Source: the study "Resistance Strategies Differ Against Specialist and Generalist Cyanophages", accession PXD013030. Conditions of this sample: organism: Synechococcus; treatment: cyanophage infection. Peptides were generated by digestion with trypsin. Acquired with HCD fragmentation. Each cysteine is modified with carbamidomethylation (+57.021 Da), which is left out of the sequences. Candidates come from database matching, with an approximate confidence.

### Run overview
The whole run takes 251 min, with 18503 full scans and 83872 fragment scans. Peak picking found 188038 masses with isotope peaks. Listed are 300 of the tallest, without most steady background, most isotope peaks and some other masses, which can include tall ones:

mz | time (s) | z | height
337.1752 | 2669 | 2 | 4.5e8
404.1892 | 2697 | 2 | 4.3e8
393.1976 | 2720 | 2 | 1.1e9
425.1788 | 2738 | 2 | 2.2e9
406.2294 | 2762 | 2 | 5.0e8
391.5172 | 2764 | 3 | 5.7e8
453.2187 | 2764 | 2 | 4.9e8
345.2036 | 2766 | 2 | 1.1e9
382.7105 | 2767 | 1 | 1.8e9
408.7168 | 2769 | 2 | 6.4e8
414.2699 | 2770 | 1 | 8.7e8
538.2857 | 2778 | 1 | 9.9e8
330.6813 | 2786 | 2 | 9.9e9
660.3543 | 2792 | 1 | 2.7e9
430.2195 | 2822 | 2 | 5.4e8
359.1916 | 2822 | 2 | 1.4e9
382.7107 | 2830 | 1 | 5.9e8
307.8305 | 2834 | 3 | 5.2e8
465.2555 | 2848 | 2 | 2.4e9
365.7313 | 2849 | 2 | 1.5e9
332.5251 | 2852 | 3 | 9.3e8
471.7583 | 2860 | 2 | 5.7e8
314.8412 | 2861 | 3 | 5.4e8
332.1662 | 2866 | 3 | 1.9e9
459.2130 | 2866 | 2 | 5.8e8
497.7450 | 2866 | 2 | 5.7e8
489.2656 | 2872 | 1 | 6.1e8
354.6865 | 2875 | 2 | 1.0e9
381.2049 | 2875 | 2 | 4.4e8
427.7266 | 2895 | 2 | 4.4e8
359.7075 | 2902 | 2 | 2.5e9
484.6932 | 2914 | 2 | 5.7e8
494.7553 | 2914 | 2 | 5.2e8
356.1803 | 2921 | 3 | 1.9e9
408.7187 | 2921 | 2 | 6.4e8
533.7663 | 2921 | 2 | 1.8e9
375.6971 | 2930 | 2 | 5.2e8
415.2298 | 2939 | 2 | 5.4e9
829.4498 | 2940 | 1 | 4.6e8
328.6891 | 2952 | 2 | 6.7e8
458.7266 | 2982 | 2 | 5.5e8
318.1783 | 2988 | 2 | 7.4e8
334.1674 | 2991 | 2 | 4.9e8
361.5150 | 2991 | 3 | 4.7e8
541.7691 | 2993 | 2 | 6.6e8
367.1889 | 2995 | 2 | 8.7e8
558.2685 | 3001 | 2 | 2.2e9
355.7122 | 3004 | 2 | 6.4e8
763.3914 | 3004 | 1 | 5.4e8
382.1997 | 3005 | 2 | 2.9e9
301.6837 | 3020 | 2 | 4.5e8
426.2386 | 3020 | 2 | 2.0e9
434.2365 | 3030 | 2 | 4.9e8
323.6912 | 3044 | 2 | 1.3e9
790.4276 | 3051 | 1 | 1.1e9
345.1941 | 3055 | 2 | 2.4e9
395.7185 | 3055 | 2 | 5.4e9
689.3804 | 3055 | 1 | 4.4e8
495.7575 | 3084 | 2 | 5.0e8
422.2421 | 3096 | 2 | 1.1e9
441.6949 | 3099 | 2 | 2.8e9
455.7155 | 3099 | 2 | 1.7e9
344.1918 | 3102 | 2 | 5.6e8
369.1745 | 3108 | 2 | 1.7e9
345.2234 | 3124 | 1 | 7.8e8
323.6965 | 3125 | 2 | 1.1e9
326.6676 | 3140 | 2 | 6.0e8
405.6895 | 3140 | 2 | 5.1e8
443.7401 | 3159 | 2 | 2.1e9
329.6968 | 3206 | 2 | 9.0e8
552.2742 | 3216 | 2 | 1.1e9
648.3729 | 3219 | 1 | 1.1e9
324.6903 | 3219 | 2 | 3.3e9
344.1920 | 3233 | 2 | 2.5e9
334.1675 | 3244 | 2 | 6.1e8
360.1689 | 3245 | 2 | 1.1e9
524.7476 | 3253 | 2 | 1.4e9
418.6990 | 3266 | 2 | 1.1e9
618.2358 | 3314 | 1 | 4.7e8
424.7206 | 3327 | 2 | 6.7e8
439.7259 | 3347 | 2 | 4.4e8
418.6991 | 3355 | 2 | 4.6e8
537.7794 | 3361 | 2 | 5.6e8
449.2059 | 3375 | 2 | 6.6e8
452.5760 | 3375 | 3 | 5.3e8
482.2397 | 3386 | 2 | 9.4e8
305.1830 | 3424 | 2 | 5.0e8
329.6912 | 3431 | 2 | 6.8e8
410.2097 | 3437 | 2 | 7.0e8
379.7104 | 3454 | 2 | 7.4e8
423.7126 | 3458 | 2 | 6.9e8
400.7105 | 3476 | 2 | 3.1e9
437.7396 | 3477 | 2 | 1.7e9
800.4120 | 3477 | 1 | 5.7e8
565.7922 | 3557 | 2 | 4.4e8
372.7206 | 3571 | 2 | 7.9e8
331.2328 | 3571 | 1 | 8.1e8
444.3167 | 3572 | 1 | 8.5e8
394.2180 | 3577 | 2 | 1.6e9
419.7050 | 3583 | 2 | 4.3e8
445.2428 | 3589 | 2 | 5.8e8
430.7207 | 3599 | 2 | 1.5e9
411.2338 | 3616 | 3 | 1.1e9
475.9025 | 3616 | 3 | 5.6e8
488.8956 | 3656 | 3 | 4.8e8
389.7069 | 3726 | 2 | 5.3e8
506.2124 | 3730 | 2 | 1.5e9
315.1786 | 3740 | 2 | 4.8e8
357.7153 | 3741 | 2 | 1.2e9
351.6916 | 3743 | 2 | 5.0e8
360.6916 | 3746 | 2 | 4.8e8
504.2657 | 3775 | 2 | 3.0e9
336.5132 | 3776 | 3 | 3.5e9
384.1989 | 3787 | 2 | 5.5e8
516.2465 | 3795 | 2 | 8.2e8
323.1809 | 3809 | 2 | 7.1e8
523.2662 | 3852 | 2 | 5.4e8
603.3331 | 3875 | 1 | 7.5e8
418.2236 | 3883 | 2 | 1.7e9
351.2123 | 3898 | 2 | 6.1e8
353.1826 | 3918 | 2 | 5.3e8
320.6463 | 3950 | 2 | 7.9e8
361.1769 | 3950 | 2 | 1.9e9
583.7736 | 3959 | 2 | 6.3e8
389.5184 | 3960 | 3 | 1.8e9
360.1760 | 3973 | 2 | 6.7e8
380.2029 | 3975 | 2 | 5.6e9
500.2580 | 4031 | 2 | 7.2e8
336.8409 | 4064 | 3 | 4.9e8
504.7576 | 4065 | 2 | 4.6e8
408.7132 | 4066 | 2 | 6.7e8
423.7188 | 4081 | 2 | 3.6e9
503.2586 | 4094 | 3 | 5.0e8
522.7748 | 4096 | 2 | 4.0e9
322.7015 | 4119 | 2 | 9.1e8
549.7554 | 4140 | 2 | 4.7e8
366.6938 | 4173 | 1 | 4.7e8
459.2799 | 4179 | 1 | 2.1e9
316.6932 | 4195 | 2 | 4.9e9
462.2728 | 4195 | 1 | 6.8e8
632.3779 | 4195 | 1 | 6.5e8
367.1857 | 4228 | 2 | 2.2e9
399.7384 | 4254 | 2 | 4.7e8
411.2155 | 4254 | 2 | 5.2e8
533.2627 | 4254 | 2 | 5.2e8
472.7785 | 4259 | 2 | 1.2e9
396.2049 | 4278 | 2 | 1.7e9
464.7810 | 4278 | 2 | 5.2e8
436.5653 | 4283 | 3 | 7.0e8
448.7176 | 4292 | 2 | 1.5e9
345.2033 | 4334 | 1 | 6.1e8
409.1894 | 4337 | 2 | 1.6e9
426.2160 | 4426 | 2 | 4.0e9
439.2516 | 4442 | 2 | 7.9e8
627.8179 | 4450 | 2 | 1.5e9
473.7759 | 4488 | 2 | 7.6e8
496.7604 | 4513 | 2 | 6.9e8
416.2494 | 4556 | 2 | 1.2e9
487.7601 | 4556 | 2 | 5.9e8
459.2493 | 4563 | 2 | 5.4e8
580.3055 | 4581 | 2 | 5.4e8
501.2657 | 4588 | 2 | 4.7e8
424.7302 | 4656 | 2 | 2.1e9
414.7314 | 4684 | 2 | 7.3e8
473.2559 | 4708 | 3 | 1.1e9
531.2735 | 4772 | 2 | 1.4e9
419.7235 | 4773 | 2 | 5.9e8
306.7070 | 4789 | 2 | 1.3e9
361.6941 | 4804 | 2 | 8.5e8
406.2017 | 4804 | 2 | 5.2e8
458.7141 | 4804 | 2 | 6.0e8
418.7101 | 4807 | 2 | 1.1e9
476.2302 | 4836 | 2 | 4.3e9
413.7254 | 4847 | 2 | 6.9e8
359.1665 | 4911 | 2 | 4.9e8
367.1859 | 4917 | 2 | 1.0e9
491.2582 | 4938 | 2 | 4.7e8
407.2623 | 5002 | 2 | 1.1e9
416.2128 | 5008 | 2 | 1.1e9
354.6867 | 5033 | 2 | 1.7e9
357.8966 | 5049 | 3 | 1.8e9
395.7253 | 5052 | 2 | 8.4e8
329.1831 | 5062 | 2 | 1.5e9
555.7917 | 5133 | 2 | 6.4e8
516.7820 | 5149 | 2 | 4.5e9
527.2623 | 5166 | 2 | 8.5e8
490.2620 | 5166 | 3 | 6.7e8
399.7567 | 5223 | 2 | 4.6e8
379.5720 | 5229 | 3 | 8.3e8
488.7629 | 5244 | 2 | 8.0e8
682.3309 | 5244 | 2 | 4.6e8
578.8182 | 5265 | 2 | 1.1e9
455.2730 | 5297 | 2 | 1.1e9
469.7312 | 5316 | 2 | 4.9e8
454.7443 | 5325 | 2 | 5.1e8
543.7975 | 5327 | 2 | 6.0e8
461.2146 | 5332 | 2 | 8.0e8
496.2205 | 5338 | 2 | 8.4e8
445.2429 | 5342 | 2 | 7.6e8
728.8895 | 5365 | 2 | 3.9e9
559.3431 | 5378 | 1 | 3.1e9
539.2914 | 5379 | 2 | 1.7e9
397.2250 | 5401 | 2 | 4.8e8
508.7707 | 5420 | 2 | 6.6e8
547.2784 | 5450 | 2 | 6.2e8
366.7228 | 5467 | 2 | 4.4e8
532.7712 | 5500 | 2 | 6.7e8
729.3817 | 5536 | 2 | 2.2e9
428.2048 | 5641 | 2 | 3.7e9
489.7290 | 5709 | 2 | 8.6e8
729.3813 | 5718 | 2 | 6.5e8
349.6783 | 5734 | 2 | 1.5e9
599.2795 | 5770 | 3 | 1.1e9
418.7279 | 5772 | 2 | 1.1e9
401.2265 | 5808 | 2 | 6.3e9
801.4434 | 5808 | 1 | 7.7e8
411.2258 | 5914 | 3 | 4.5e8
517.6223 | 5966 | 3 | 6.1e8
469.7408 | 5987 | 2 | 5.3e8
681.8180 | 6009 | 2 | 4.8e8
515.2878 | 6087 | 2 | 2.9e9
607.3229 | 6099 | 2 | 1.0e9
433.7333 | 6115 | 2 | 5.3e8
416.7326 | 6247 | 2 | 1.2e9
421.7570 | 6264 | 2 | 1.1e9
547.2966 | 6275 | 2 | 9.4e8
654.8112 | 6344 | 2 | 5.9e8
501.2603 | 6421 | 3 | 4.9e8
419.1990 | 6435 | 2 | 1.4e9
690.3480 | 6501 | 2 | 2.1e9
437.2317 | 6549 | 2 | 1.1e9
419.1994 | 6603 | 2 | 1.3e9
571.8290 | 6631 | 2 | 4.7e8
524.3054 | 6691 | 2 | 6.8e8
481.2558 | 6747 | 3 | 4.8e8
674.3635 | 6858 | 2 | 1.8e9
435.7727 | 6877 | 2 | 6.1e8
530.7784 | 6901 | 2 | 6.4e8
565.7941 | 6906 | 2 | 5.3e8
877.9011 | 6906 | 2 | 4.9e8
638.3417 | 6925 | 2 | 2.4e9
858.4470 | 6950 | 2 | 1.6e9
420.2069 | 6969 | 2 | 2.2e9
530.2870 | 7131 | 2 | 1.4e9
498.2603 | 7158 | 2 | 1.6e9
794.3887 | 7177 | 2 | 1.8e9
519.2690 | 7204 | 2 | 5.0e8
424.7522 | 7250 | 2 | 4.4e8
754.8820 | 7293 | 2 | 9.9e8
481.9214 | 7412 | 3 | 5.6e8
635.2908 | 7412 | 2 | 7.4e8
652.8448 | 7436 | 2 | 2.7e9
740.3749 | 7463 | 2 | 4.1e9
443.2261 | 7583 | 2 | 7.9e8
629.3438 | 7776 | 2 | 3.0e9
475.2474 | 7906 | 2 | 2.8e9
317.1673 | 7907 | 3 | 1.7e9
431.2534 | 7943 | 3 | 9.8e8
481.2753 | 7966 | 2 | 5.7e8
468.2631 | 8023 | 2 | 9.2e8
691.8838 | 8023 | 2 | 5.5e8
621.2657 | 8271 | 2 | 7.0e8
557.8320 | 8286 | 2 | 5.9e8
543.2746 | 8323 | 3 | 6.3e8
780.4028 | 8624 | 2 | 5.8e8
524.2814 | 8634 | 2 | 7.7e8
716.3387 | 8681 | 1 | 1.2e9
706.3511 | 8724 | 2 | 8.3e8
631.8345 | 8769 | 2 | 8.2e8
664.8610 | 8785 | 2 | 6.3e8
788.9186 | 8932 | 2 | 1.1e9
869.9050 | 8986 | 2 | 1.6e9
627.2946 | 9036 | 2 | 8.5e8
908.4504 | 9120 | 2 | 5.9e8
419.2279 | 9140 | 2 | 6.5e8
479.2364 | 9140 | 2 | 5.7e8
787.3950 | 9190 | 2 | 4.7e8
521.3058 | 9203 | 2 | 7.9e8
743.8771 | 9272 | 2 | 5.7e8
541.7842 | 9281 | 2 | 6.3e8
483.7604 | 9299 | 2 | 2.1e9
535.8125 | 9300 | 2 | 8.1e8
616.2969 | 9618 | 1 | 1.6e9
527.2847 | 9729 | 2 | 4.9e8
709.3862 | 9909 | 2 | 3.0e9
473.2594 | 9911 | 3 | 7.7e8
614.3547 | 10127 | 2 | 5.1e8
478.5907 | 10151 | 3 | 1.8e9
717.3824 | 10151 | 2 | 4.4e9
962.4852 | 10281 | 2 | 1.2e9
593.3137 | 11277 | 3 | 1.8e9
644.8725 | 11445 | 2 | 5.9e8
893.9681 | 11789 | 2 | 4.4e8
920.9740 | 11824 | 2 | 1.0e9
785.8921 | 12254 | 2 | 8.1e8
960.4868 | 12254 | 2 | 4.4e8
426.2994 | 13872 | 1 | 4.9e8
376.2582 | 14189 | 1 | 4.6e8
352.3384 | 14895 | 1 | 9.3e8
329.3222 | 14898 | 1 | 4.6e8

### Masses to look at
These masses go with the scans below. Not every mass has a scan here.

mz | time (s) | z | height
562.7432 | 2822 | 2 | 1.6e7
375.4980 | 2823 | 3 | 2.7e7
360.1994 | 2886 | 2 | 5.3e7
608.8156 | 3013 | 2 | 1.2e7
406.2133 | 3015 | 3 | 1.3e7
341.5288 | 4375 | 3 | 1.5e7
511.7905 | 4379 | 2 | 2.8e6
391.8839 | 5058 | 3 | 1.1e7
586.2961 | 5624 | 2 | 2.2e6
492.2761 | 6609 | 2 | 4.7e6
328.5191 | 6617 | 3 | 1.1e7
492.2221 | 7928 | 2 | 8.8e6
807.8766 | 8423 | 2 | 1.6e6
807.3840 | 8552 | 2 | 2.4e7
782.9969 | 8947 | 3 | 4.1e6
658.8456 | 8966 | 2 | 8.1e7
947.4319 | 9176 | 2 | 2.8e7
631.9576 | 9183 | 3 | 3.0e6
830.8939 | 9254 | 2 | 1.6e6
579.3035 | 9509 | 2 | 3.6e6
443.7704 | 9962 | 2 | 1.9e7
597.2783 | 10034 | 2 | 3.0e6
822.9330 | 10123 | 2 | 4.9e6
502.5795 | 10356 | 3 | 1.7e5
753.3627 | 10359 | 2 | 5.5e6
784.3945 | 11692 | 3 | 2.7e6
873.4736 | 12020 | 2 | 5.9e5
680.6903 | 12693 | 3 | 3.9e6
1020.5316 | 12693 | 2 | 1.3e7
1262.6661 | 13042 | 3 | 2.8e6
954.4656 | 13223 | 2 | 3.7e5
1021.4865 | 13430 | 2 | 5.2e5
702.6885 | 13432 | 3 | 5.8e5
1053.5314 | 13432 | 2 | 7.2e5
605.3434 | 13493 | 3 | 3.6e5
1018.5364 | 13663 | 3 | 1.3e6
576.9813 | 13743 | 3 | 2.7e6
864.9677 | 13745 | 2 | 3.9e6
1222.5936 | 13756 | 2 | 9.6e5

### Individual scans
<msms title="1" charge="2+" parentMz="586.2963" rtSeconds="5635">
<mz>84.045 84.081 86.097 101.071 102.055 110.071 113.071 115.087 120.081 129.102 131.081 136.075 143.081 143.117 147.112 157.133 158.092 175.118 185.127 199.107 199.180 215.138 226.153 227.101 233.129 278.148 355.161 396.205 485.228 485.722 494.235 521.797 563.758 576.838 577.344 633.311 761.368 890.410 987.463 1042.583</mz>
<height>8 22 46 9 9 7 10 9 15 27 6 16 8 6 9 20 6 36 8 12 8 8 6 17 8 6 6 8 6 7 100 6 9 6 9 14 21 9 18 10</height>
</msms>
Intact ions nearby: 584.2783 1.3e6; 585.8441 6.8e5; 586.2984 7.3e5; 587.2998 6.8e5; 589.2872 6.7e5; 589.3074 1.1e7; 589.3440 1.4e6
Likeliest peptide: ALPEQGCGALR (99%)
Peak identities: 84.045 -> immonium E-H2O; 86.097 -> immonium L/I; 101.071 -> immonium Q; 102.055 -> immonium E; 157.133 -> a2; 158.092 -> y1-NH3; 175.118 -> y1; 185.127 -> b2; 199.107 -> internal-PE-CO; 227.101 -> internal-PE; 355.161 -> internal-PEQ; 485.228 -> y9-H2O++; 485.722 -> y9-NH3++; 494.235 -> y9++; 633.311 -> y6; 761.368 -> y7; 890.410 -> y8; 987.463 -> y9

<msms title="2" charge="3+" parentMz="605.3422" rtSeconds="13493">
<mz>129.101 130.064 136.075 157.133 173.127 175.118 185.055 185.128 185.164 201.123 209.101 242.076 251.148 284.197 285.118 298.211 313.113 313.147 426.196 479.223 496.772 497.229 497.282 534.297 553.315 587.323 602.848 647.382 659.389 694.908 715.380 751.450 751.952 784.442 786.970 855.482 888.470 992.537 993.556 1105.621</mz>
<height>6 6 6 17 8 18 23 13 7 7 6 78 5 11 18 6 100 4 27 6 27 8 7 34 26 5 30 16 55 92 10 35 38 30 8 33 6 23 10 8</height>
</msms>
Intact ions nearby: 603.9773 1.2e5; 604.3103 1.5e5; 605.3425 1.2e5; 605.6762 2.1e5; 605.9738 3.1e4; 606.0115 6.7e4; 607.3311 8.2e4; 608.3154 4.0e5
Likeliest peptide: SN[-17.0265]GALALVLHAHLPYVR (75%) or none of these (25%)
Peak identities: 136.075 -> immonium Y; 157.133 -> internal-AL-CO; 175.118 -> y1; 185.055 -> b2; 185.128 -> internal-AL; 209.101 -> internal-HA; 242.076 -> b3; 251.148 -> internal-LH; 284.197 -> internal-ALV; 285.118 -> a4; 298.211 -> internal-LAL; 313.113 -> b4; 426.196 -> b5; 479.223 -> b6-H2O; 496.772 -> y8++; 497.229 -> b6; 534.297 -> y4; 553.315 -> y9++; 602.848 -> y10++; 647.382 -> y5; 659.389 -> y11++; 694.908 -> y12++; 751.450 -> y13++; 751.952 -> y13++ isotope; 784.442 -> y6; 786.970 -> y14++; 855.482 -> y7; 992.537 -> y8; 1105.621 -> y9

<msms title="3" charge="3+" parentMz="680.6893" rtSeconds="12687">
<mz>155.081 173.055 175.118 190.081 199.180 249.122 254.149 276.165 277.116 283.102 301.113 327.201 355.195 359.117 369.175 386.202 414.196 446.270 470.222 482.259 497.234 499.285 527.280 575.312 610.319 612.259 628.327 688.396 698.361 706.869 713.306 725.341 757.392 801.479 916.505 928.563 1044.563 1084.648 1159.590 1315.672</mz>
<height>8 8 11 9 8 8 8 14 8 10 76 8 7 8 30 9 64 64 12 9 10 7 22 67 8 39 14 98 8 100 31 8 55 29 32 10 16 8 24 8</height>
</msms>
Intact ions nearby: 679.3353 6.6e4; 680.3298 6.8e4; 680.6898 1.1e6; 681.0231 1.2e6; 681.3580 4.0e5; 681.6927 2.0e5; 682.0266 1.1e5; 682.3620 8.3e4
Likeliest peptide: DGQLITPGVDQDILEGITR (99%)
Peak identities: 155.081 -> internal-PG; 173.055 -> b2; 175.118 -> y1; 254.149 -> internal-PGV; 276.165 -> y2; 283.102 -> b3-H2O; 301.113 -> b3; 355.195 -> internal-TPGV; 359.117 -> internal-DQD; 369.175 -> internal-PGVD; 386.202 -> a4; 414.196 -> b4; 446.270 -> y4; 497.234 -> internal-PGVDQ; 499.285 -> a5; 527.280 -> b5; 575.312 -> y5; 610.319 -> b6-H2O; 612.259 -> internal-PGVDQD; 628.327 -> b6; 688.396 -> y6; 698.361 -> y13-NH3++; 706.869 -> y13++; 757.392 -> y14++; 801.479 -> y7; 916.505 -> y8; 1044.563 -> y9; 1159.590 -> y10; 1315.672 -> y12

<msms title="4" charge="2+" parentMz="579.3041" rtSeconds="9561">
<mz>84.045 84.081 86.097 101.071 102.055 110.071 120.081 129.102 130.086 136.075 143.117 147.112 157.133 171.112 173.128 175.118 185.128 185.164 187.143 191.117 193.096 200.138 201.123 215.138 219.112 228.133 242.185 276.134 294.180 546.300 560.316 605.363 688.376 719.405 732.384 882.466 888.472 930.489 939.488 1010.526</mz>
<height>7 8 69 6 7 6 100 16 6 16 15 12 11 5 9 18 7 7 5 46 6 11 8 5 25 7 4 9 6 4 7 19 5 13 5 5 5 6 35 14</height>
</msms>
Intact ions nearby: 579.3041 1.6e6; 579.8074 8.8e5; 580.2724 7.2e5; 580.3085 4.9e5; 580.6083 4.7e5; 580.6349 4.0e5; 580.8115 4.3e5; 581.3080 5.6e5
Likeliest peptide: FAGYNPTLFK (99%)
Peak identities: 84.081 -> immonium K-NH3; 86.097 -> immonium L/I; 120.081 -> immonium F; 129.102 -> y1-H2O; 130.086 -> y1-NH3; 136.075 -> immonium Y; 147.112 -> y1; 187.143 -> internal-TL-CO; 191.117 -> a2; 215.138 -> internal-TL; 219.112 -> b2; 276.134 -> b3; 294.180 -> y2; 605.363 -> y5; 719.405 -> y6; 882.466 -> y7; 939.488 -> y8; 1010.526 -> y9

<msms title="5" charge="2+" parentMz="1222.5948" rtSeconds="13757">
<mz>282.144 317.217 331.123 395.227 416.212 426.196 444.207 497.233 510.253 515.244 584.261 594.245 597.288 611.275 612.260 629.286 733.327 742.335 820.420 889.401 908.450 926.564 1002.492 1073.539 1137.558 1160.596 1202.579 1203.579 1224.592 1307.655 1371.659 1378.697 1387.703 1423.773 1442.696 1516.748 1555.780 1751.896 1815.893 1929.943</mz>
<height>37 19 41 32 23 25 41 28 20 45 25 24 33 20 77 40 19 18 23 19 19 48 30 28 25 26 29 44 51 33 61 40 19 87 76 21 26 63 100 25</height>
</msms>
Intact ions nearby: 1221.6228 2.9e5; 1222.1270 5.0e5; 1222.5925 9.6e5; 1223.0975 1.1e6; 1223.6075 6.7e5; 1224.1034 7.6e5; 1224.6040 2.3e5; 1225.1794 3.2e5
Likeliest peptide: SGDALANPYLAFSAM[+15.9949]VM[+15.9949]AGLDGIK (90%)
Peak identities: 317.217 -> y3; 331.123 -> b4; 416.212 -> a5; 426.196 -> b5-H2O; 444.207 -> b5; 497.233 -> b6-H2O; 515.244 -> b6; 611.275 -> b7-H2O; 612.260 -> b7-NH3; 629.286 -> b7; 820.420 -> y8; 889.401 -> b9; 908.450 -> y17++; 1002.492 -> b10; 1137.558 -> y11; 1160.596 -> y12-CH4SO; 1202.579 -> b12-H2O; 1224.592 -> y12; 1307.655 -> y13-CH4SO; 1371.659 -> y13; 1378.697 -> y14-CH4SO; 1442.696 -> y14; 1555.780 -> y15; 1751.896 -> y17-CH4SO; 1815.893 -> y17; 1929.943 -> y18

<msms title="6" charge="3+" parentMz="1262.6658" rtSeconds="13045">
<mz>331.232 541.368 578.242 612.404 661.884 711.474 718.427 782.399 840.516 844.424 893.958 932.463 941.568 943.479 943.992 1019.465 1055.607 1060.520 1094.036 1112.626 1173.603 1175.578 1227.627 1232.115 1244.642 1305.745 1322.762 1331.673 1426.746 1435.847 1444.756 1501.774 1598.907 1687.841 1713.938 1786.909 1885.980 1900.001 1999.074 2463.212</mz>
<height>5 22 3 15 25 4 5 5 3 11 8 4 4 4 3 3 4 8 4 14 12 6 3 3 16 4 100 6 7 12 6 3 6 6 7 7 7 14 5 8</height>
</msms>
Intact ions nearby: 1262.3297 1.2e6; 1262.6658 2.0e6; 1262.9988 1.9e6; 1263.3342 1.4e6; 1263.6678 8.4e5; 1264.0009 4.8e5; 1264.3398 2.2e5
Likeliest peptide: unassigned

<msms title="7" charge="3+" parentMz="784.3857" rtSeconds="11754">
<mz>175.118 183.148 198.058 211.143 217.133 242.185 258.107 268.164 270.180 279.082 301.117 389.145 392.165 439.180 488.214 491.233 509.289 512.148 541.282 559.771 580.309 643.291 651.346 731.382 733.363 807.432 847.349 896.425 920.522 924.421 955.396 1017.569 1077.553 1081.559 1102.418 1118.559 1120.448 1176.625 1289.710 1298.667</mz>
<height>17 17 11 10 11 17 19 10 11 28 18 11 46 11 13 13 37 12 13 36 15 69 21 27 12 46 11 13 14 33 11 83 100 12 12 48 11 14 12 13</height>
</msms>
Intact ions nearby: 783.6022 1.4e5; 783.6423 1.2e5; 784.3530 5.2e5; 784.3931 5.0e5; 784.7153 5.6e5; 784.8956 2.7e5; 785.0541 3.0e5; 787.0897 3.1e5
Likeliest peptide: ADAMVCGGAESAITPLGVAGFASAK (90%)
Peak identities: 258.107 -> b3; 268.164 -> internal-PLG; 270.180 -> internal-LGV; 389.145 -> b4; 488.214 -> b5; 509.289 -> y11++; 580.309 -> y6; 651.346 -> y7; 807.432 -> y9; 920.522 -> y10; 1017.569 -> y11; 1102.418 -> b12-H2O; 1120.448 -> b12

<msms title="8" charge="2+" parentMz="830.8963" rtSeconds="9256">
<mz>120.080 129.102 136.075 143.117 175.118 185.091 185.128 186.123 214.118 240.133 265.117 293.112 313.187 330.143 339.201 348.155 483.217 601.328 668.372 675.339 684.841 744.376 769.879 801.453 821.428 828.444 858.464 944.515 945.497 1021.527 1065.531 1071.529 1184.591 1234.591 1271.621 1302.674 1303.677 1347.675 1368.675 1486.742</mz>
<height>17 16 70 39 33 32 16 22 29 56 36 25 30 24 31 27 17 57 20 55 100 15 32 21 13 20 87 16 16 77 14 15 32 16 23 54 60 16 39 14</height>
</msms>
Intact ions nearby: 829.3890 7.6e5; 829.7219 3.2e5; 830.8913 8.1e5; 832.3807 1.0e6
Likeliest peptide: YEPSYYGSLPEVTR (99%)
Peak identities: 136.075 -> immonium Y; 175.118 -> y1; 185.091 -> internal-PS; 265.117 -> a2; 293.112 -> b2; 330.143 -> internal-PSY-H2O; 348.155 -> internal-PSY; 601.328 -> y5; 684.841 -> y12++; 858.464 -> y8; 1021.527 -> y9; 1184.591 -> y10; 1271.621 -> y11; 1368.675 -> y12

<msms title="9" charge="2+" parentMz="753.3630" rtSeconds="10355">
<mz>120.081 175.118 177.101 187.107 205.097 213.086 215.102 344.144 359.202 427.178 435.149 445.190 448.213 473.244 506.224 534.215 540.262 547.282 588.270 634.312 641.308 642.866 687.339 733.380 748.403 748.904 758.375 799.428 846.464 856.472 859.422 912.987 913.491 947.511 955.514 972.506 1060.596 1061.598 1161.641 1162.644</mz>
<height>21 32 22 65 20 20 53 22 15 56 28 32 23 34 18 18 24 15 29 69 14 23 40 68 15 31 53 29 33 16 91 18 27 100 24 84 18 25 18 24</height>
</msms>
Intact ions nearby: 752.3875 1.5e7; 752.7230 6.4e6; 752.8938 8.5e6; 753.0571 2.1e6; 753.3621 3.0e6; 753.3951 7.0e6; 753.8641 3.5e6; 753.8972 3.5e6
Likeliest peptide: GFDDVLTAVDNPSR (99%)
Peak identities: 120.081 -> immonium F; 175.118 -> y1; 177.101 -> a2; 205.097 -> b2; 359.202 -> y3; 435.149 -> b4; 473.244 -> y4; 506.224 -> a5; 534.215 -> b5; 588.270 -> y5; 687.339 -> y6; 758.375 -> y7; 859.422 -> y8; 972.506 -> y9
Probable co-eluting peptide: DVETITLVSVTGDR, charge 2, m/z 752.89; its peaks: 215.102 -> b2; 344.144 -> b3; 445.190 -> b4; 448.213 -> y4; 547.282 -> y5; 634.312 -> y6; 733.380 -> y7; 846.464 -> y8; 947.511 -> y9; 1060.596 -> y10; 1161.641 -> y11

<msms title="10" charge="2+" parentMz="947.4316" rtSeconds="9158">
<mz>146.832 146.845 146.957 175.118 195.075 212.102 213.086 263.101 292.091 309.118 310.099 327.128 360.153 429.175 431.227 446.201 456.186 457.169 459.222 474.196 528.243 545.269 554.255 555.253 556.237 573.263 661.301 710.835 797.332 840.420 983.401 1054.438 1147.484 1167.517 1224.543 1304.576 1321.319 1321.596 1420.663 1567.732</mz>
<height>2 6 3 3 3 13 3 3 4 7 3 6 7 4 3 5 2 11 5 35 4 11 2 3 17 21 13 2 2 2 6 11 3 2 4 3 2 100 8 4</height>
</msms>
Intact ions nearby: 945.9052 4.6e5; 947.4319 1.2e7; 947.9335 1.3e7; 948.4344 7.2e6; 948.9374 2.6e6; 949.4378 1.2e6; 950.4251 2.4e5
Likeliest peptide: NPDFVPGIAGENETYDR (99%)
Peak identities: 175.118 -> y1; 195.075 -> b2-NH3; 212.102 -> b2; 213.086 -> internal-PD; 263.101 -> internal-DF; 309.118 -> b3-H2O; 310.099 -> b3-NH3; 327.128 -> b3; 360.153 -> internal-PDF; 446.201 -> a4; 456.186 -> b4-H2O; 457.169 -> b4-NH3; 459.222 -> internal-PDFV; 474.196 -> b4; 545.269 -> a5; 554.255 -> y4; 555.253 -> b5-H2O; 556.237 -> b5-NH3; 573.263 -> b5; 661.301 -> y12++; 710.835 -> y13++; 797.332 -> y6; 840.420 -> b8; 983.401 -> y8; 1054.438 -> y9; 1167.517 -> y10; 1224.543 -> y11; 1304.576 -> y12-NH3; 1321.596 -> y12; 1420.663 -> y13; 1567.732 -> y14

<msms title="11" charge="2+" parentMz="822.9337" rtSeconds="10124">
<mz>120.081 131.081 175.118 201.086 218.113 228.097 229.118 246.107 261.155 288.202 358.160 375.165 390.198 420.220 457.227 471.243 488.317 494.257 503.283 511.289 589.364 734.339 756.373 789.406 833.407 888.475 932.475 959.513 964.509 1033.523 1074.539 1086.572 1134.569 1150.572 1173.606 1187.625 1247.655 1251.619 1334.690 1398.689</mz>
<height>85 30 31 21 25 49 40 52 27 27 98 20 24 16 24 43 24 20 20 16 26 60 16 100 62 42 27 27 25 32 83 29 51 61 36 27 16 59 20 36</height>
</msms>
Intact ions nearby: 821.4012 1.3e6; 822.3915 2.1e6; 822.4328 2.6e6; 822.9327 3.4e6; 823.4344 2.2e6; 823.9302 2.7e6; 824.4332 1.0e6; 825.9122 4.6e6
Likeliest peptide: SLGNVVDPM[+15.9949]VIIEGGK isolated at M+1 (75%) or SLGN[+0.9840]VVDPM[+15.9949]VIIEGGK (10%) or none of these (15%)
The extra dalton could be deamidation or an isotope peak.
Peak identities under the best match: 261.155 -> y3; 390.198 -> y4; 503.283 -> y5; 959.513 -> y9; 964.509 -> b10-CH4SO; 1074.539 -> y10; 1173.606 -> y11

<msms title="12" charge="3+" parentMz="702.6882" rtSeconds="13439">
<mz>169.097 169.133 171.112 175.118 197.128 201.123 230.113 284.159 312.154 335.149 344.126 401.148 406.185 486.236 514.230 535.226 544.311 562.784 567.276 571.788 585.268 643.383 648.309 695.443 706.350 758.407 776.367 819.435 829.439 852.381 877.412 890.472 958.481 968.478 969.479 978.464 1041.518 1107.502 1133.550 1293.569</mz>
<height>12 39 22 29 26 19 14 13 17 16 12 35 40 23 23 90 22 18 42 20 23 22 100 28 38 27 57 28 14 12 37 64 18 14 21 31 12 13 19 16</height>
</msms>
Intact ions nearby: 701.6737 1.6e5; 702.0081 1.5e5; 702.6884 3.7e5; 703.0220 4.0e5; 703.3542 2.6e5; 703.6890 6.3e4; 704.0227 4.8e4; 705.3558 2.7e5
Likeliest peptide: GIPVSLFVDAETTQLEACR (99%)
Peak identities: 169.133 -> internal-PV-CO; 171.112 -> b2; 175.118 -> y1; 197.128 -> internal-PV; 201.123 -> internal-SL; 230.113 -> internal-TQ; 284.159 -> internal-PVS; 335.149 -> y2; 406.185 -> y3; 535.226 -> y4; 544.311 -> internal-PVSLF; 648.309 -> y5; 776.367 -> y6; 877.412 -> y7; 968.478 -> y17++; 978.464 -> y8; 1107.502 -> y9; 1293.569 -> y11

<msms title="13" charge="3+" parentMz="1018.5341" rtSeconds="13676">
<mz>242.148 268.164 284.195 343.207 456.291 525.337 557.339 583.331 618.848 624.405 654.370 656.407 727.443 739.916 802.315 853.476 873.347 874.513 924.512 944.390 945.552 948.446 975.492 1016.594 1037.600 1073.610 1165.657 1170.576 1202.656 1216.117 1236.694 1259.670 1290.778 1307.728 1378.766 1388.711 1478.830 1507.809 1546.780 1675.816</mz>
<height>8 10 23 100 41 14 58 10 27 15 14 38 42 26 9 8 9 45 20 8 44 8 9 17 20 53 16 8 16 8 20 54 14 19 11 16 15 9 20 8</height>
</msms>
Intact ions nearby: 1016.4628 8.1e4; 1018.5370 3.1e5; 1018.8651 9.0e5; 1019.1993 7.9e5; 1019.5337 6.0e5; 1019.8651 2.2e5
Likeliest peptide: LAVLQVNDALQAAAEGTEGEGAAFAVTLPAR (99%)
Peak identities: 242.148 -> internal-LQ; 284.195 -> b3; 343.207 -> y3; 456.291 -> y4; 525.337 -> b5; 557.339 -> y5; 624.405 -> b6; 656.407 -> y6; 727.443 -> y7; 853.476 -> b8; 874.513 -> y8; 924.512 -> b9; 945.552 -> y9; 1016.594 -> y10; 1037.600 -> b10; 1073.610 -> y11; 1165.657 -> b11; 1202.656 -> y12; 1236.694 -> b12; 1259.670 -> y13; 1307.728 -> b13; 1378.766 -> b14; 1388.711 -> y14; 1507.809 -> b15; 1546.780 -> y16; 1675.816 -> y17

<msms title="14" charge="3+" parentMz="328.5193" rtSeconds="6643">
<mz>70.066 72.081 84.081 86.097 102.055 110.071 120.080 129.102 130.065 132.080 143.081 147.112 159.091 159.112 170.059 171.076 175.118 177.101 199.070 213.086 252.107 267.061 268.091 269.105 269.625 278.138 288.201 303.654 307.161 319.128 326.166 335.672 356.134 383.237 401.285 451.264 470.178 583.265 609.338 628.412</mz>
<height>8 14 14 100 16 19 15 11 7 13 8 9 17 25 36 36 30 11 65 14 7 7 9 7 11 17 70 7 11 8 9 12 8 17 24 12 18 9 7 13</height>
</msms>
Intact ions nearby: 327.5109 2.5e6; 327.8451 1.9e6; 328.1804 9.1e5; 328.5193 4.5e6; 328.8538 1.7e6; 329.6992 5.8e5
Likeliest peptide: SMHNLLLR (99%)
Peak identities: 86.097 -> immonium L/I; 110.071 -> immonium H; 175.118 -> y1; 252.107 -> internal-HN; 269.105 -> internal-MH; 288.201 -> y2; 356.134 -> b3; 383.237 -> y6++; 401.285 -> y3; 470.178 -> b4; 583.265 -> b5; 628.412 -> y5

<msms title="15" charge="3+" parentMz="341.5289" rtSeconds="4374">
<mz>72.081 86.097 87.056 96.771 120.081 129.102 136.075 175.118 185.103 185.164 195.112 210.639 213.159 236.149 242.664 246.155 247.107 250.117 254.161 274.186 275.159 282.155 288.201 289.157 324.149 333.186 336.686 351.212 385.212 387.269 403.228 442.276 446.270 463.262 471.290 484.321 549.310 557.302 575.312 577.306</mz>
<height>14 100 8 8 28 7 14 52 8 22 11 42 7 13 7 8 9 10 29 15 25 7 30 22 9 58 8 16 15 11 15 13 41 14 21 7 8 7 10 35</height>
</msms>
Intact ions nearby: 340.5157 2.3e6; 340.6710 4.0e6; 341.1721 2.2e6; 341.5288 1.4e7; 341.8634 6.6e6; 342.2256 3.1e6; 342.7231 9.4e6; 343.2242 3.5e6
Likeliest peptide: PRPPELSAR (99%)
Peak identities: 86.097 -> immonium L/I; 175.118 -> y1; 195.112 -> internal-PP; 236.149 -> b2-H2O; 246.155 -> y2; 254.161 -> b2; 289.157 -> b5++; 333.186 -> y3; 336.686 -> y6++; 351.212 -> b3; 385.212 -> y7++; 446.270 -> y4; 463.262 -> y8++; 549.310 -> a5; 557.302 -> y5-H2O; 575.312 -> y5; 577.306 -> b5

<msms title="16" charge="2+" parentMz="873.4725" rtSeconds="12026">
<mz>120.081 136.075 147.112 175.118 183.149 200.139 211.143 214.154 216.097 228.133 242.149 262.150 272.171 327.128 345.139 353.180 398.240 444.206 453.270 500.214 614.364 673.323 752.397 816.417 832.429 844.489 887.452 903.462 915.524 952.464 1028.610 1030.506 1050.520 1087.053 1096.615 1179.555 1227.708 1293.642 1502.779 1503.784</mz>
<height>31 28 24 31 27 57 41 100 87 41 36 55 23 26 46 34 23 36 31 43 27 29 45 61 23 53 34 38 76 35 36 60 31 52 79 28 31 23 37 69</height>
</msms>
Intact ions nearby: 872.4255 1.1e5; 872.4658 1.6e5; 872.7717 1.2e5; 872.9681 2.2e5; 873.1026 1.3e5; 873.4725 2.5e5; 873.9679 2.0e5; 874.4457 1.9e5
Likeliest peptide: EQLM[+15.9949]AQIAGAINAVATK isolated at M+1 (80%) or none of these (20%)
Peak identities: 147.112 -> y1; 353.180 -> b3-H2O; 500.214 -> b4-H2O; 614.364 -> y13++; 844.489 -> y9; 915.524 -> y10; 1028.610 -> y11; 1227.708 -> y13

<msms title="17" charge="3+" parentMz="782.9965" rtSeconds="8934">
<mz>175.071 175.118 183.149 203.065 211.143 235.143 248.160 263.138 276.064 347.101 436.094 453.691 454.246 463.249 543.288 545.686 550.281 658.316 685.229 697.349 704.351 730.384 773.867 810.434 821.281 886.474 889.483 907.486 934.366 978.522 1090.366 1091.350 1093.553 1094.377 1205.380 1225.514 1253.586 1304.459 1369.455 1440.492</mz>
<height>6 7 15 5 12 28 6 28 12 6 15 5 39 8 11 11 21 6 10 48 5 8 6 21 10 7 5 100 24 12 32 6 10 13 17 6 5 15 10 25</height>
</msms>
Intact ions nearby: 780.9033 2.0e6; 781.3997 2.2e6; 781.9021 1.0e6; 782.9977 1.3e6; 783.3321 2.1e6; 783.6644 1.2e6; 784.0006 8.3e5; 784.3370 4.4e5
Likeliest peptide: DSGTYHCICCDAPLFSSQTK (99%)
Peak identities: 175.071 -> a2; 183.149 -> internal-PL-CO; 203.065 -> b2; 211.143 -> internal-PL; 248.160 -> y2; 276.064 -> internal-CD; 347.101 -> internal-CDA; 436.094 -> internal-CCD; 454.246 -> y8++; 463.249 -> y4; 550.281 -> y5; 685.229 -> b11++; 697.349 -> y6; 810.434 -> y7; 821.281 -> b7; 907.486 -> y8; 934.366 -> b8; 978.522 -> y9; 1093.553 -> y10; 1253.586 -> y11; 1369.455 -> b11; 1440.492 -> b12

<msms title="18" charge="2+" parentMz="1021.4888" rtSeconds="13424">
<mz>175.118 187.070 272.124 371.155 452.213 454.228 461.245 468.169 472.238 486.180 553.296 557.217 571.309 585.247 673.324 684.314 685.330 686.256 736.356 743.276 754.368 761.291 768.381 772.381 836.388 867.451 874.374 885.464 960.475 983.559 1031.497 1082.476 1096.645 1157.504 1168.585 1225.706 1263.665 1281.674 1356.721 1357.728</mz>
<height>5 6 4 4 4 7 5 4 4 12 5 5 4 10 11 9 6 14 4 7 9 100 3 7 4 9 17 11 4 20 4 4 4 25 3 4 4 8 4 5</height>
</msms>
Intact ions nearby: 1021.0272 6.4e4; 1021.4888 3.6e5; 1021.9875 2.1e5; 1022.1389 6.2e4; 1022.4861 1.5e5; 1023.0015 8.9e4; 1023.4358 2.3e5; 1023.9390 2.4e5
Likeliest peptide: SIAEAVGSGLPWLPGSEDAEG (90%)
Peak identities: 187.070 -> y2-H2O; 272.124 -> internal-AEA; 371.155 -> internal-PGSE; 454.228 -> b5-H2O; 472.238 -> b5; 486.180 -> internal-PGSED; 553.296 -> b6-H2O; 557.217 -> internal-PGSEDA; 571.309 -> b6; 743.276 -> y8-H2O; 754.368 -> b9-H2O; 761.291 -> y8; 772.381 -> b9; 867.451 -> b10-H2O; 874.374 -> y9; 885.464 -> b10; 1157.504 -> y11; 1168.585 -> b12; 1263.665 -> b13-H2O; 1281.674 -> b13

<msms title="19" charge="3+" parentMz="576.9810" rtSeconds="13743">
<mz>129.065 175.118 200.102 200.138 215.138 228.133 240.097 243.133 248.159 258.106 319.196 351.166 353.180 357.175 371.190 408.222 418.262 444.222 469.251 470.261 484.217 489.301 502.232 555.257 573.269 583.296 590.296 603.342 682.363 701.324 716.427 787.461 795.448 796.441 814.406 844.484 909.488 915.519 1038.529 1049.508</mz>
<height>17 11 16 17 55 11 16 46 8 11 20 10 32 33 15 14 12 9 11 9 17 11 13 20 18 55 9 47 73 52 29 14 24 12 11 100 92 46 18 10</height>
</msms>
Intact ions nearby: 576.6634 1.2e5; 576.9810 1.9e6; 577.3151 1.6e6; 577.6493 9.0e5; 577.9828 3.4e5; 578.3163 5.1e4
Likeliest peptide: EQLMAQIAGAINAVATK (99%)
Peak identities: 129.065 -> internal-AG; 200.102 -> internal-AQ; 200.138 -> internal-IN-CO; 228.133 -> internal-IN; 240.097 -> b2-H2O; 248.159 -> y2; 258.106 -> b2; 319.196 -> y3; 353.180 -> b3-H2O; 371.190 -> b3; 418.262 -> y4; 444.222 -> internal-QLMA; 484.217 -> b4-H2O; 489.301 -> y5; 502.232 -> b4; 555.257 -> b5-H2O; 573.269 -> b5; 603.342 -> y6; 701.324 -> b6; 716.427 -> y7; 787.461 -> y8; 814.406 -> b7; 844.484 -> y9; 915.519 -> y10

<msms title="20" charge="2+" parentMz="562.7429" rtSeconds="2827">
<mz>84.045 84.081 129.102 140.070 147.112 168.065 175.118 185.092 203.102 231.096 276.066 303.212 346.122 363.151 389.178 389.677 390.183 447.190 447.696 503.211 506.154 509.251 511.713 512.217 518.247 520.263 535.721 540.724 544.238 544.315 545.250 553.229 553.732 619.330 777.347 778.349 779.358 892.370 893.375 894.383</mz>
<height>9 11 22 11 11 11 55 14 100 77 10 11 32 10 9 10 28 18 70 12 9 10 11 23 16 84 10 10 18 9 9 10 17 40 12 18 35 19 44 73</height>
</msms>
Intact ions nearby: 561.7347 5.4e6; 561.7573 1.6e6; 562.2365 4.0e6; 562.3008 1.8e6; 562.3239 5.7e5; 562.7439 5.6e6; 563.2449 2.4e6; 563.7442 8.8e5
Likeliest peptide: TEDCVGCKR (99%)
Peak identities: 84.045 -> immonium E-H2O; 84.081 -> immonium K-NH3; 175.118 -> y1; 203.102 -> a2; 231.096 -> b2; 276.066 -> internal-DC; 303.212 -> y2; 346.122 -> b3; 390.183 -> y6++; 447.696 -> y7++; 503.211 -> y8-H2O++; 506.154 -> b4; 512.217 -> y8++; 520.263 -> y4; 553.732 -> precursor-H2O++; 619.330 -> y5; 779.358 -> y6; 894.383 -> y7

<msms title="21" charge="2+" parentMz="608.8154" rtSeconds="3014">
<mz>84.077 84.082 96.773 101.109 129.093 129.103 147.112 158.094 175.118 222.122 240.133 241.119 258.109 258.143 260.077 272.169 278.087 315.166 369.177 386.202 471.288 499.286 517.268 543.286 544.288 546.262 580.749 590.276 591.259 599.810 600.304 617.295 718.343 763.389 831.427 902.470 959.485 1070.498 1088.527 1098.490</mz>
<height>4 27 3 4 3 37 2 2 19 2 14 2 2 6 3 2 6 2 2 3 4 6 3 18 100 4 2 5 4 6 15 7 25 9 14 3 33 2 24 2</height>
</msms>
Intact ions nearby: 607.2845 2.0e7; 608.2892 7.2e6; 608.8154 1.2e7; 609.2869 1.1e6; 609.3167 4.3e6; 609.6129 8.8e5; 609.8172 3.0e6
Likeliest peptide: KEGAITANQER (99%)
Peak identities: 101.109 -> a1; 158.094 -> y1-NH3; 175.118 -> y1; 240.133 -> b2-H2O; 241.119 -> b2-NH3; 258.109 -> internal-QE; 258.143 -> b2; 315.166 -> b3; 369.177 -> b4-NH3; 386.202 -> b4; 471.288 -> a5; 499.286 -> b5; 546.262 -> y4; 599.810 -> precursor-H2O++; 600.304 -> precursor-NH3++; 617.295 -> y5; 718.343 -> y6; 831.427 -> y7; 902.470 -> y8; 959.485 -> y9; 1088.527 -> y10

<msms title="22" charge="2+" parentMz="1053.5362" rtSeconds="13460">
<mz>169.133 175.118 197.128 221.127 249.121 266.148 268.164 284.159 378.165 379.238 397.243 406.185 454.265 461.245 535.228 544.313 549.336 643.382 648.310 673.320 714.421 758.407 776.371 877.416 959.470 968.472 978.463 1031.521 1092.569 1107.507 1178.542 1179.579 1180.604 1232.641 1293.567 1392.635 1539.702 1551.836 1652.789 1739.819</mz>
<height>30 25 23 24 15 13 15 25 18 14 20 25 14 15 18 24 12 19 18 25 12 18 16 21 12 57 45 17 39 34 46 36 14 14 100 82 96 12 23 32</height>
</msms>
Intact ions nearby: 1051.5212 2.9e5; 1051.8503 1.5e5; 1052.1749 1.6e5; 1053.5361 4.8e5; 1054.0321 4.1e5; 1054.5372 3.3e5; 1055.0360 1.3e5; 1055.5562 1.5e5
Same neutral mass as scan 12, at another charge and at about the same time. The peaks in common include that scan's y4, y5, y6, y7, y8, y9, y11 and y17++.
Likeliest peptide: GIPVSLFVDAETTQLEACR (90%)
Peak identities: 169.133 -> internal-PV-CO; 175.118 -> y1; 197.128 -> internal-PV; 266.148 -> internal-PVS-H2O; 268.164 -> b3; 284.159 -> internal-PVS; 397.243 -> internal-IPVS; 406.185 -> y3; 454.265 -> b5; 535.228 -> y4; 544.313 -> internal-PVSLF; 549.336 -> b6-H2O; 643.382 -> internal-PVSLFV; 648.310 -> y5; 714.421 -> b7; 776.371 -> y6; 877.416 -> y7; 959.470 -> y17-H2O++; 968.472 -> y17++; 978.463 -> y8; 1107.507 -> y9; 1178.542 -> y10; 1293.567 -> y11; 1392.635 -> y12; 1539.702 -> y13; 1652.789 -> y14; 1739.819 -> y15

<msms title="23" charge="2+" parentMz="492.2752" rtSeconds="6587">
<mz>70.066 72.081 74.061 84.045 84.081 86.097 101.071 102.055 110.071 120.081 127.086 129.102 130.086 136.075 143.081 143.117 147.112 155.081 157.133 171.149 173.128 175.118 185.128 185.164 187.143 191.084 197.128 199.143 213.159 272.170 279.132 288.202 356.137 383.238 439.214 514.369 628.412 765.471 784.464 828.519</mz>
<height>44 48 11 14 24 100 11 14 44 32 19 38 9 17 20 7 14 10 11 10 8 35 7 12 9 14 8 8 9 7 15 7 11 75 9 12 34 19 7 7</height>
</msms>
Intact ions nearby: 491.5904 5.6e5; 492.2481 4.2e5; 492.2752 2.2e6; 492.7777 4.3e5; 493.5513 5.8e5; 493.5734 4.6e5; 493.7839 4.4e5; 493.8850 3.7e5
The same neutral mass as scan 14, in a different charge state. The peaks in common include scan 14's b3, y1, y2, y5 and y6++.
Likeliest peptide: SMHNLLLR (98%)
Peak identities: 86.097 -> immonium L/I; 110.071 -> immonium H; 175.118 -> y1; 191.084 -> a2; 288.202 -> y2; 356.137 -> b3; 383.238 -> y6++; 514.369 -> y4; 628.412 -> y5; 765.471 -> y6

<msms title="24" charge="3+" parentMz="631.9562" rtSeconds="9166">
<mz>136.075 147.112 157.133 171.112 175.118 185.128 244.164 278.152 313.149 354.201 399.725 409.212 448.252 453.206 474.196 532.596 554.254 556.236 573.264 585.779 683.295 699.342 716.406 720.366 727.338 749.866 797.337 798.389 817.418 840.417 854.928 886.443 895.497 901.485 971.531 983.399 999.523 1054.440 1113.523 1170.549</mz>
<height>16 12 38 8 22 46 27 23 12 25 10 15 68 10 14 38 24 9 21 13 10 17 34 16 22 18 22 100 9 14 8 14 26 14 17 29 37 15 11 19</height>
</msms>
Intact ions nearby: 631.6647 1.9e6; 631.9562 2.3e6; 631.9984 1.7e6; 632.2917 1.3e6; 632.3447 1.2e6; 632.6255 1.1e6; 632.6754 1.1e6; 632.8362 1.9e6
Same neutral mass as scan 10, at another charge and at about the same time. Recurring here: that scan's b4, b5, b8, y1, y4, y6, y8 and y9.
Likeliest peptide: NPDFVPGIAGENETYDR (99%)
Peak identities: 136.075 -> immonium Y; 175.118 -> y1; 453.206 -> y3; 474.196 -> b4; 554.254 -> y4; 556.236 -> b5-NH3; 573.264 -> b5; 683.295 -> y5; 699.342 -> a7; 727.338 -> b7; 797.337 -> y6; 840.417 -> b8; 983.399 -> y8; 1054.440 -> y9

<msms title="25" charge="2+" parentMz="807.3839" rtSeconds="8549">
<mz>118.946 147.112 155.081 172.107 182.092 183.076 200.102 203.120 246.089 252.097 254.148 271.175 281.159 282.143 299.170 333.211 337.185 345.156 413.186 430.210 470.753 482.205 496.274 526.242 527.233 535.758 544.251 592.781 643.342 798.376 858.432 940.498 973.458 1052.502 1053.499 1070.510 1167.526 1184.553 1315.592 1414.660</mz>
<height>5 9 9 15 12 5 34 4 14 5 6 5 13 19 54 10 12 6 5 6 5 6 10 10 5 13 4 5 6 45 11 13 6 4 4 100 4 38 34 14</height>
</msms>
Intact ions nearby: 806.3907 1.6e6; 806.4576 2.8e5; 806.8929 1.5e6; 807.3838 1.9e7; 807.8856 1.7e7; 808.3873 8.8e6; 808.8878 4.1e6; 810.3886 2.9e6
Likeliest peptide: QAVMNPDNTFYSVK (99%)
Peak identities: 147.112 -> y1; 172.107 -> a2; 182.092 -> b2-H2O; 183.076 -> b2-NH3; 200.102 -> b2; 246.089 -> internal-MN; 271.175 -> a3; 281.159 -> b3-H2O; 282.143 -> b3-NH3; 299.170 -> b3; 333.211 -> y3; 345.156 -> internal-VMN; 413.186 -> b4-NH3; 430.210 -> b4; 496.274 -> y4; 526.242 -> b5-H2O; 535.758 -> y9++; 544.251 -> b5; 592.781 -> y10++; 643.342 -> y5; 798.376 -> precursor-H2O++; 858.432 -> y7; 973.458 -> y8; 1052.502 -> y9-H2O; 1053.499 -> y9-H2O isotope; 1070.510 -> y9; 1167.526 -> y10-NH3; 1184.553 -> y10; 1315.592 -> y11; 1414.660 -> y12

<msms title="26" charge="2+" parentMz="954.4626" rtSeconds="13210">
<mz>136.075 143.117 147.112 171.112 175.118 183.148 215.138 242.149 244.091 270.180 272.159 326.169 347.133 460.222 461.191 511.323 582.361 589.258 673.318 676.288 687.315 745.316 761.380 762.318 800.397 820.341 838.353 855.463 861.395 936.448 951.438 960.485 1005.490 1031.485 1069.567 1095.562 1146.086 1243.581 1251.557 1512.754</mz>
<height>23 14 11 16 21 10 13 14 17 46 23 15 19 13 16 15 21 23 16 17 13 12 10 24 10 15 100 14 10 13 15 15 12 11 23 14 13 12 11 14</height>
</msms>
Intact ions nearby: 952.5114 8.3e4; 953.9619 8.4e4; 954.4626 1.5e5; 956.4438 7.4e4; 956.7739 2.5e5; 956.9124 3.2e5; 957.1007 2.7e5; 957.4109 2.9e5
Likeliest peptide: GLVLGAAMDQLPTFDQSSG isolated at M+1 (90%)
Peak identities: 143.117 -> a2; 171.112 -> b2; 242.149 -> internal-LGA; 270.180 -> b3; 511.323 -> b6; 582.361 -> b7; 589.258 -> internal-PTFDQ; 676.288 -> internal-PTFDQS; 820.341 -> y8-H2O; 838.353 -> y8; 951.438 -> y9; 1069.567 -> b11

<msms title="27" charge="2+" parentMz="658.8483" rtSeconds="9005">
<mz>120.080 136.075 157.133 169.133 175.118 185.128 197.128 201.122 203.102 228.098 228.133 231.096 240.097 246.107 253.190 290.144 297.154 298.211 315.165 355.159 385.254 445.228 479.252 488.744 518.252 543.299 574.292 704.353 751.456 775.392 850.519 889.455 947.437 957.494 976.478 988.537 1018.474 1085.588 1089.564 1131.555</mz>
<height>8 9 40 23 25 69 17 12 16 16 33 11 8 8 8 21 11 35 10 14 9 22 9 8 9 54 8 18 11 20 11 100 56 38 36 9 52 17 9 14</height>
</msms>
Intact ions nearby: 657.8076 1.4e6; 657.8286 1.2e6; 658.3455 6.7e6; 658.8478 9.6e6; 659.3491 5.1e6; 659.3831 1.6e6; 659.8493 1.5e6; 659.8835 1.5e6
Likeliest peptide: AGVLSPFAGQVDR (99%)
Peak identities: 120.080 -> immonium F; 175.118 -> y1; 228.133 -> b3; 290.144 -> y2; 445.228 -> y8++; 488.744 -> y9++; 574.292 -> y5; 889.455 -> y8; 976.478 -> y9; 1089.564 -> y10

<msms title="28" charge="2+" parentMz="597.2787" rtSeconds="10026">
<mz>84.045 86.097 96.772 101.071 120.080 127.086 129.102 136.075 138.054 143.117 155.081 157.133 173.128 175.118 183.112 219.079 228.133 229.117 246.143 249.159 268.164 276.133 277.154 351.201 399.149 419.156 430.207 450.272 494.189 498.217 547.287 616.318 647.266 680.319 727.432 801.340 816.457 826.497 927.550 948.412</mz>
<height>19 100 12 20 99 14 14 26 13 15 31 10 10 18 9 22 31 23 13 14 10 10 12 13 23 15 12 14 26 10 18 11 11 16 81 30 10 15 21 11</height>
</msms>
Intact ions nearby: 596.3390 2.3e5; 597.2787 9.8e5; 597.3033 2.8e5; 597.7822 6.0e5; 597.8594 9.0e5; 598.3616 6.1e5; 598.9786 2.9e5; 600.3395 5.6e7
Likeliest peptide: AM[+15.9949]AEIDPGFQV (99%)
Peak identities: 84.045 -> immonium E-H2O; 86.097 -> immonium L/I; 101.071 -> immonium Q; 120.080 -> immonium F; 219.079 -> b2; 228.133 -> y2-H2O; 229.117 -> y2-NH3; 246.143 -> y2; 419.156 -> b4; 430.207 -> internal-PGFQ; 547.287 -> y5; 647.266 -> b6; 680.319 -> b7-CH4SO; 801.340 -> b8; 948.412 -> b9
Probable co-eluting peptide: GPLTVPLEQLK, charge 2, m/z 597.86; its peaks: 155.081 -> b2; 268.164 -> b3; 727.432 -> y6; 826.497 -> y7; 927.550 -> y8

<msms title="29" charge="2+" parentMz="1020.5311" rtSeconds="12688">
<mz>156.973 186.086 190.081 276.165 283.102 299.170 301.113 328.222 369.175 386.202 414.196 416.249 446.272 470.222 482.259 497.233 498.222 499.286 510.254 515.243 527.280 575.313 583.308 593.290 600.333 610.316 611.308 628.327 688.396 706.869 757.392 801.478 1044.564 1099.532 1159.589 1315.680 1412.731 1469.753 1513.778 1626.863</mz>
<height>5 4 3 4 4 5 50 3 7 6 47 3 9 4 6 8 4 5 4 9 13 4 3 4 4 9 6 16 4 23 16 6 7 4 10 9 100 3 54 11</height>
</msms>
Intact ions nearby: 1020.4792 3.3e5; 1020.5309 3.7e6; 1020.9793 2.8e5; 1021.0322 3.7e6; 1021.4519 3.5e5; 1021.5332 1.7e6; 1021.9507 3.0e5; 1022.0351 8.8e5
The same neutral mass as scan 3, in a different charge state and at about the same time. The peaks in common include scan 3's y5, y6, y7, y9, y10, y12, y13++ and y14++.
Likeliest peptide: DGQLITPGVDQDILEGITR (99%)
Peak identities: 186.086 -> internal-GQ; 276.165 -> y2; 283.102 -> b3-H2O; 299.170 -> internal-GQL; 301.113 -> b3; 328.222 -> internal-LIT; 369.175 -> internal-PGVD; 386.202 -> a4; 414.196 -> b4; 446.272 -> y4; 497.233 -> internal-PGVDQ; 499.286 -> a5; 510.254 -> b5-NH3; 527.280 -> b5; 575.313 -> y5; 600.333 -> a6; 610.316 -> b6-H2O; 628.327 -> b6; 688.396 -> y6; 706.869 -> y13++; 757.392 -> y14++; 801.478 -> y7; 1044.564 -> y9; 1159.589 -> y10; 1315.680 -> y12; 1412.731 -> y13; 1513.778 -> y14; 1626.863 -> y15

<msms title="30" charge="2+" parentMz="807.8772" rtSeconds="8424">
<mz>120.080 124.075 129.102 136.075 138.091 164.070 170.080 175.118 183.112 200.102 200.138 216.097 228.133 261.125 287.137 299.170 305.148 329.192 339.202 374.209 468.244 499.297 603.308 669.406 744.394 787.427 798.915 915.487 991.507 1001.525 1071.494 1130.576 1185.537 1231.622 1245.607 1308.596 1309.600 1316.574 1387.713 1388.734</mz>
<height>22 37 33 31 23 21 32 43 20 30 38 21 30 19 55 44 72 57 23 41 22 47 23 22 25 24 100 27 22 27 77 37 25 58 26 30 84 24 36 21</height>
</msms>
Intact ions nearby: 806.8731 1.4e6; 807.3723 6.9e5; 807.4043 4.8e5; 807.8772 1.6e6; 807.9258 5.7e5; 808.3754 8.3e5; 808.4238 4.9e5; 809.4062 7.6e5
Compared with scan 25, the neutral mass is about 0.99 Da heavier. Shared peaks include that scan's b2 and b3. Moved by the same mass: that scan's y9 to 1071.494, y10 to 1185.537, y11 to 1316.574.
Likeliest peptide: QAVMNPDN[+0.9840]TFYSVK (80%) or none of these (20%)
Peak identities: 120.080 -> immonium F; 129.102 -> y1-H2O; 136.075 -> immonium Y; 200.102 -> b2; 299.170 -> b3; 744.394 -> y6; 1071.494 -> y9; 1185.537 -> y10; 1316.574 -> y11

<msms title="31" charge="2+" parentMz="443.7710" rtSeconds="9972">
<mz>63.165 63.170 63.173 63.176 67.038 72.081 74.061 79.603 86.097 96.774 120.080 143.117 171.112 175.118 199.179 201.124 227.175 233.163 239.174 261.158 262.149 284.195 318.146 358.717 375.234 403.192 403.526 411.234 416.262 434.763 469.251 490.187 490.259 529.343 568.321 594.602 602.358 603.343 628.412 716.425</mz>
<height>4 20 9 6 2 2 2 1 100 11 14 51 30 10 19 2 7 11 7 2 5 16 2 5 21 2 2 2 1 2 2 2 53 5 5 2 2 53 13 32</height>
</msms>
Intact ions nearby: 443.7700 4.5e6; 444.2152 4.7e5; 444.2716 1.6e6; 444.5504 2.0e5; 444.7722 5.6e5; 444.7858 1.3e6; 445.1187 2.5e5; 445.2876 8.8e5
Likeliest peptide: GLLLDLSR (99%)
Peak identities: 86.097 -> immonium L/I; 143.117 -> a2; 171.112 -> b2; 175.118 -> y1; 199.179 -> internal-LL-CO; 201.124 -> internal-LS; 227.175 -> internal-LL; 262.149 -> y2; 284.195 -> b3; 358.717 -> y6++; 375.234 -> y3; 434.763 -> precursor-H2O++; 490.259 -> y4; 603.343 -> y5; 716.425 -> y6

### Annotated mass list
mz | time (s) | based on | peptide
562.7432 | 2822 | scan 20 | TEDCVGCKR
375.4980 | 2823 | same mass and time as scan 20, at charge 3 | TEDCVGCKR
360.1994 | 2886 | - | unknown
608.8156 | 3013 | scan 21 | KEGAITANQER
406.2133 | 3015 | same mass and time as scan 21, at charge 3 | KEGAITANQER
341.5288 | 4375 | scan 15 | PRPPELSAR
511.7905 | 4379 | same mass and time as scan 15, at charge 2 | PRPPELSAR
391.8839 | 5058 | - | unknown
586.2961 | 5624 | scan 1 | ALPEQGCGALR
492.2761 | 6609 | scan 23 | SMHNLLLR
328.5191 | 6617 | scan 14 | SMHNLLLR
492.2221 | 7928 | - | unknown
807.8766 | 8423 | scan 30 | QAVMNPDN[+0.9840]TFYSVK (uncertain)
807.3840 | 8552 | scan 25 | QAVMNPDNTFYSVK
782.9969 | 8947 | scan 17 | DSGTYHCICCDAPLFSSQTK
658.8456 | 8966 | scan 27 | AGVLSPFAGQVDR
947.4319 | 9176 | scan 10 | NPDFVPGIAGENETYDR
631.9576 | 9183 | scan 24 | NPDFVPGIAGENETYDR
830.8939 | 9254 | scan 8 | YEPSYYGSLPEVTR
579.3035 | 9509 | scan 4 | FAGYNPTLFK
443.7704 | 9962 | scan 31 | GLLLDLSR
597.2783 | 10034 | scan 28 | AM[+15.9949]AEIDPGFQV
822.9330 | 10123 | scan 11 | SLGNVVDPM[+15.9949]VIIEGGK isolated at M+1 (uncertain)
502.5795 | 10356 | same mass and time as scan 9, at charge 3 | GFDDVLTAVDNPSR
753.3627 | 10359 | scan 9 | GFDDVLTAVDNPSR
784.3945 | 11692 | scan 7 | ADAMVCGGAESAITPLGVAGFASAK
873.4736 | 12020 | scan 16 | EQLM[+15.9949]AQIAGAINAVATK isolated at M+1 (uncertain)
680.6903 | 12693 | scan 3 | DGQLITPGVDQDILEGITR
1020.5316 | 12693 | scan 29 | DGQLITPGVDQDILEGITR
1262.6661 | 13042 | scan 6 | unknown
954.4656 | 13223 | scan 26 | GLVLGAAMDQLPTFDQSSG isolated at M+1
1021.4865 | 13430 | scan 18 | SIAEAVGSGLPWLPGSEDAEG
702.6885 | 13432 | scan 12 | GIPVSLFVDAETTQLEACR
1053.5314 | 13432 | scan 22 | GIPVSLFVDAETTQLEACR
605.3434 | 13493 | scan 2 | SN[-17.0265]GALALVLHAHLPYVR (uncertain)
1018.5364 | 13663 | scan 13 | LAVLQVNDALQAAAEGTEGEGAAFAVTLPAR
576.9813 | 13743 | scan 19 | EQLMAQIAGAINAVATK
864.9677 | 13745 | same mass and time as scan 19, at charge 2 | EQLMAQIAGAINAVATK
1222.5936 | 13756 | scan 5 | SGDALANPYLAFSAM[+15.9949]VM[+15.9949]AGLDGIK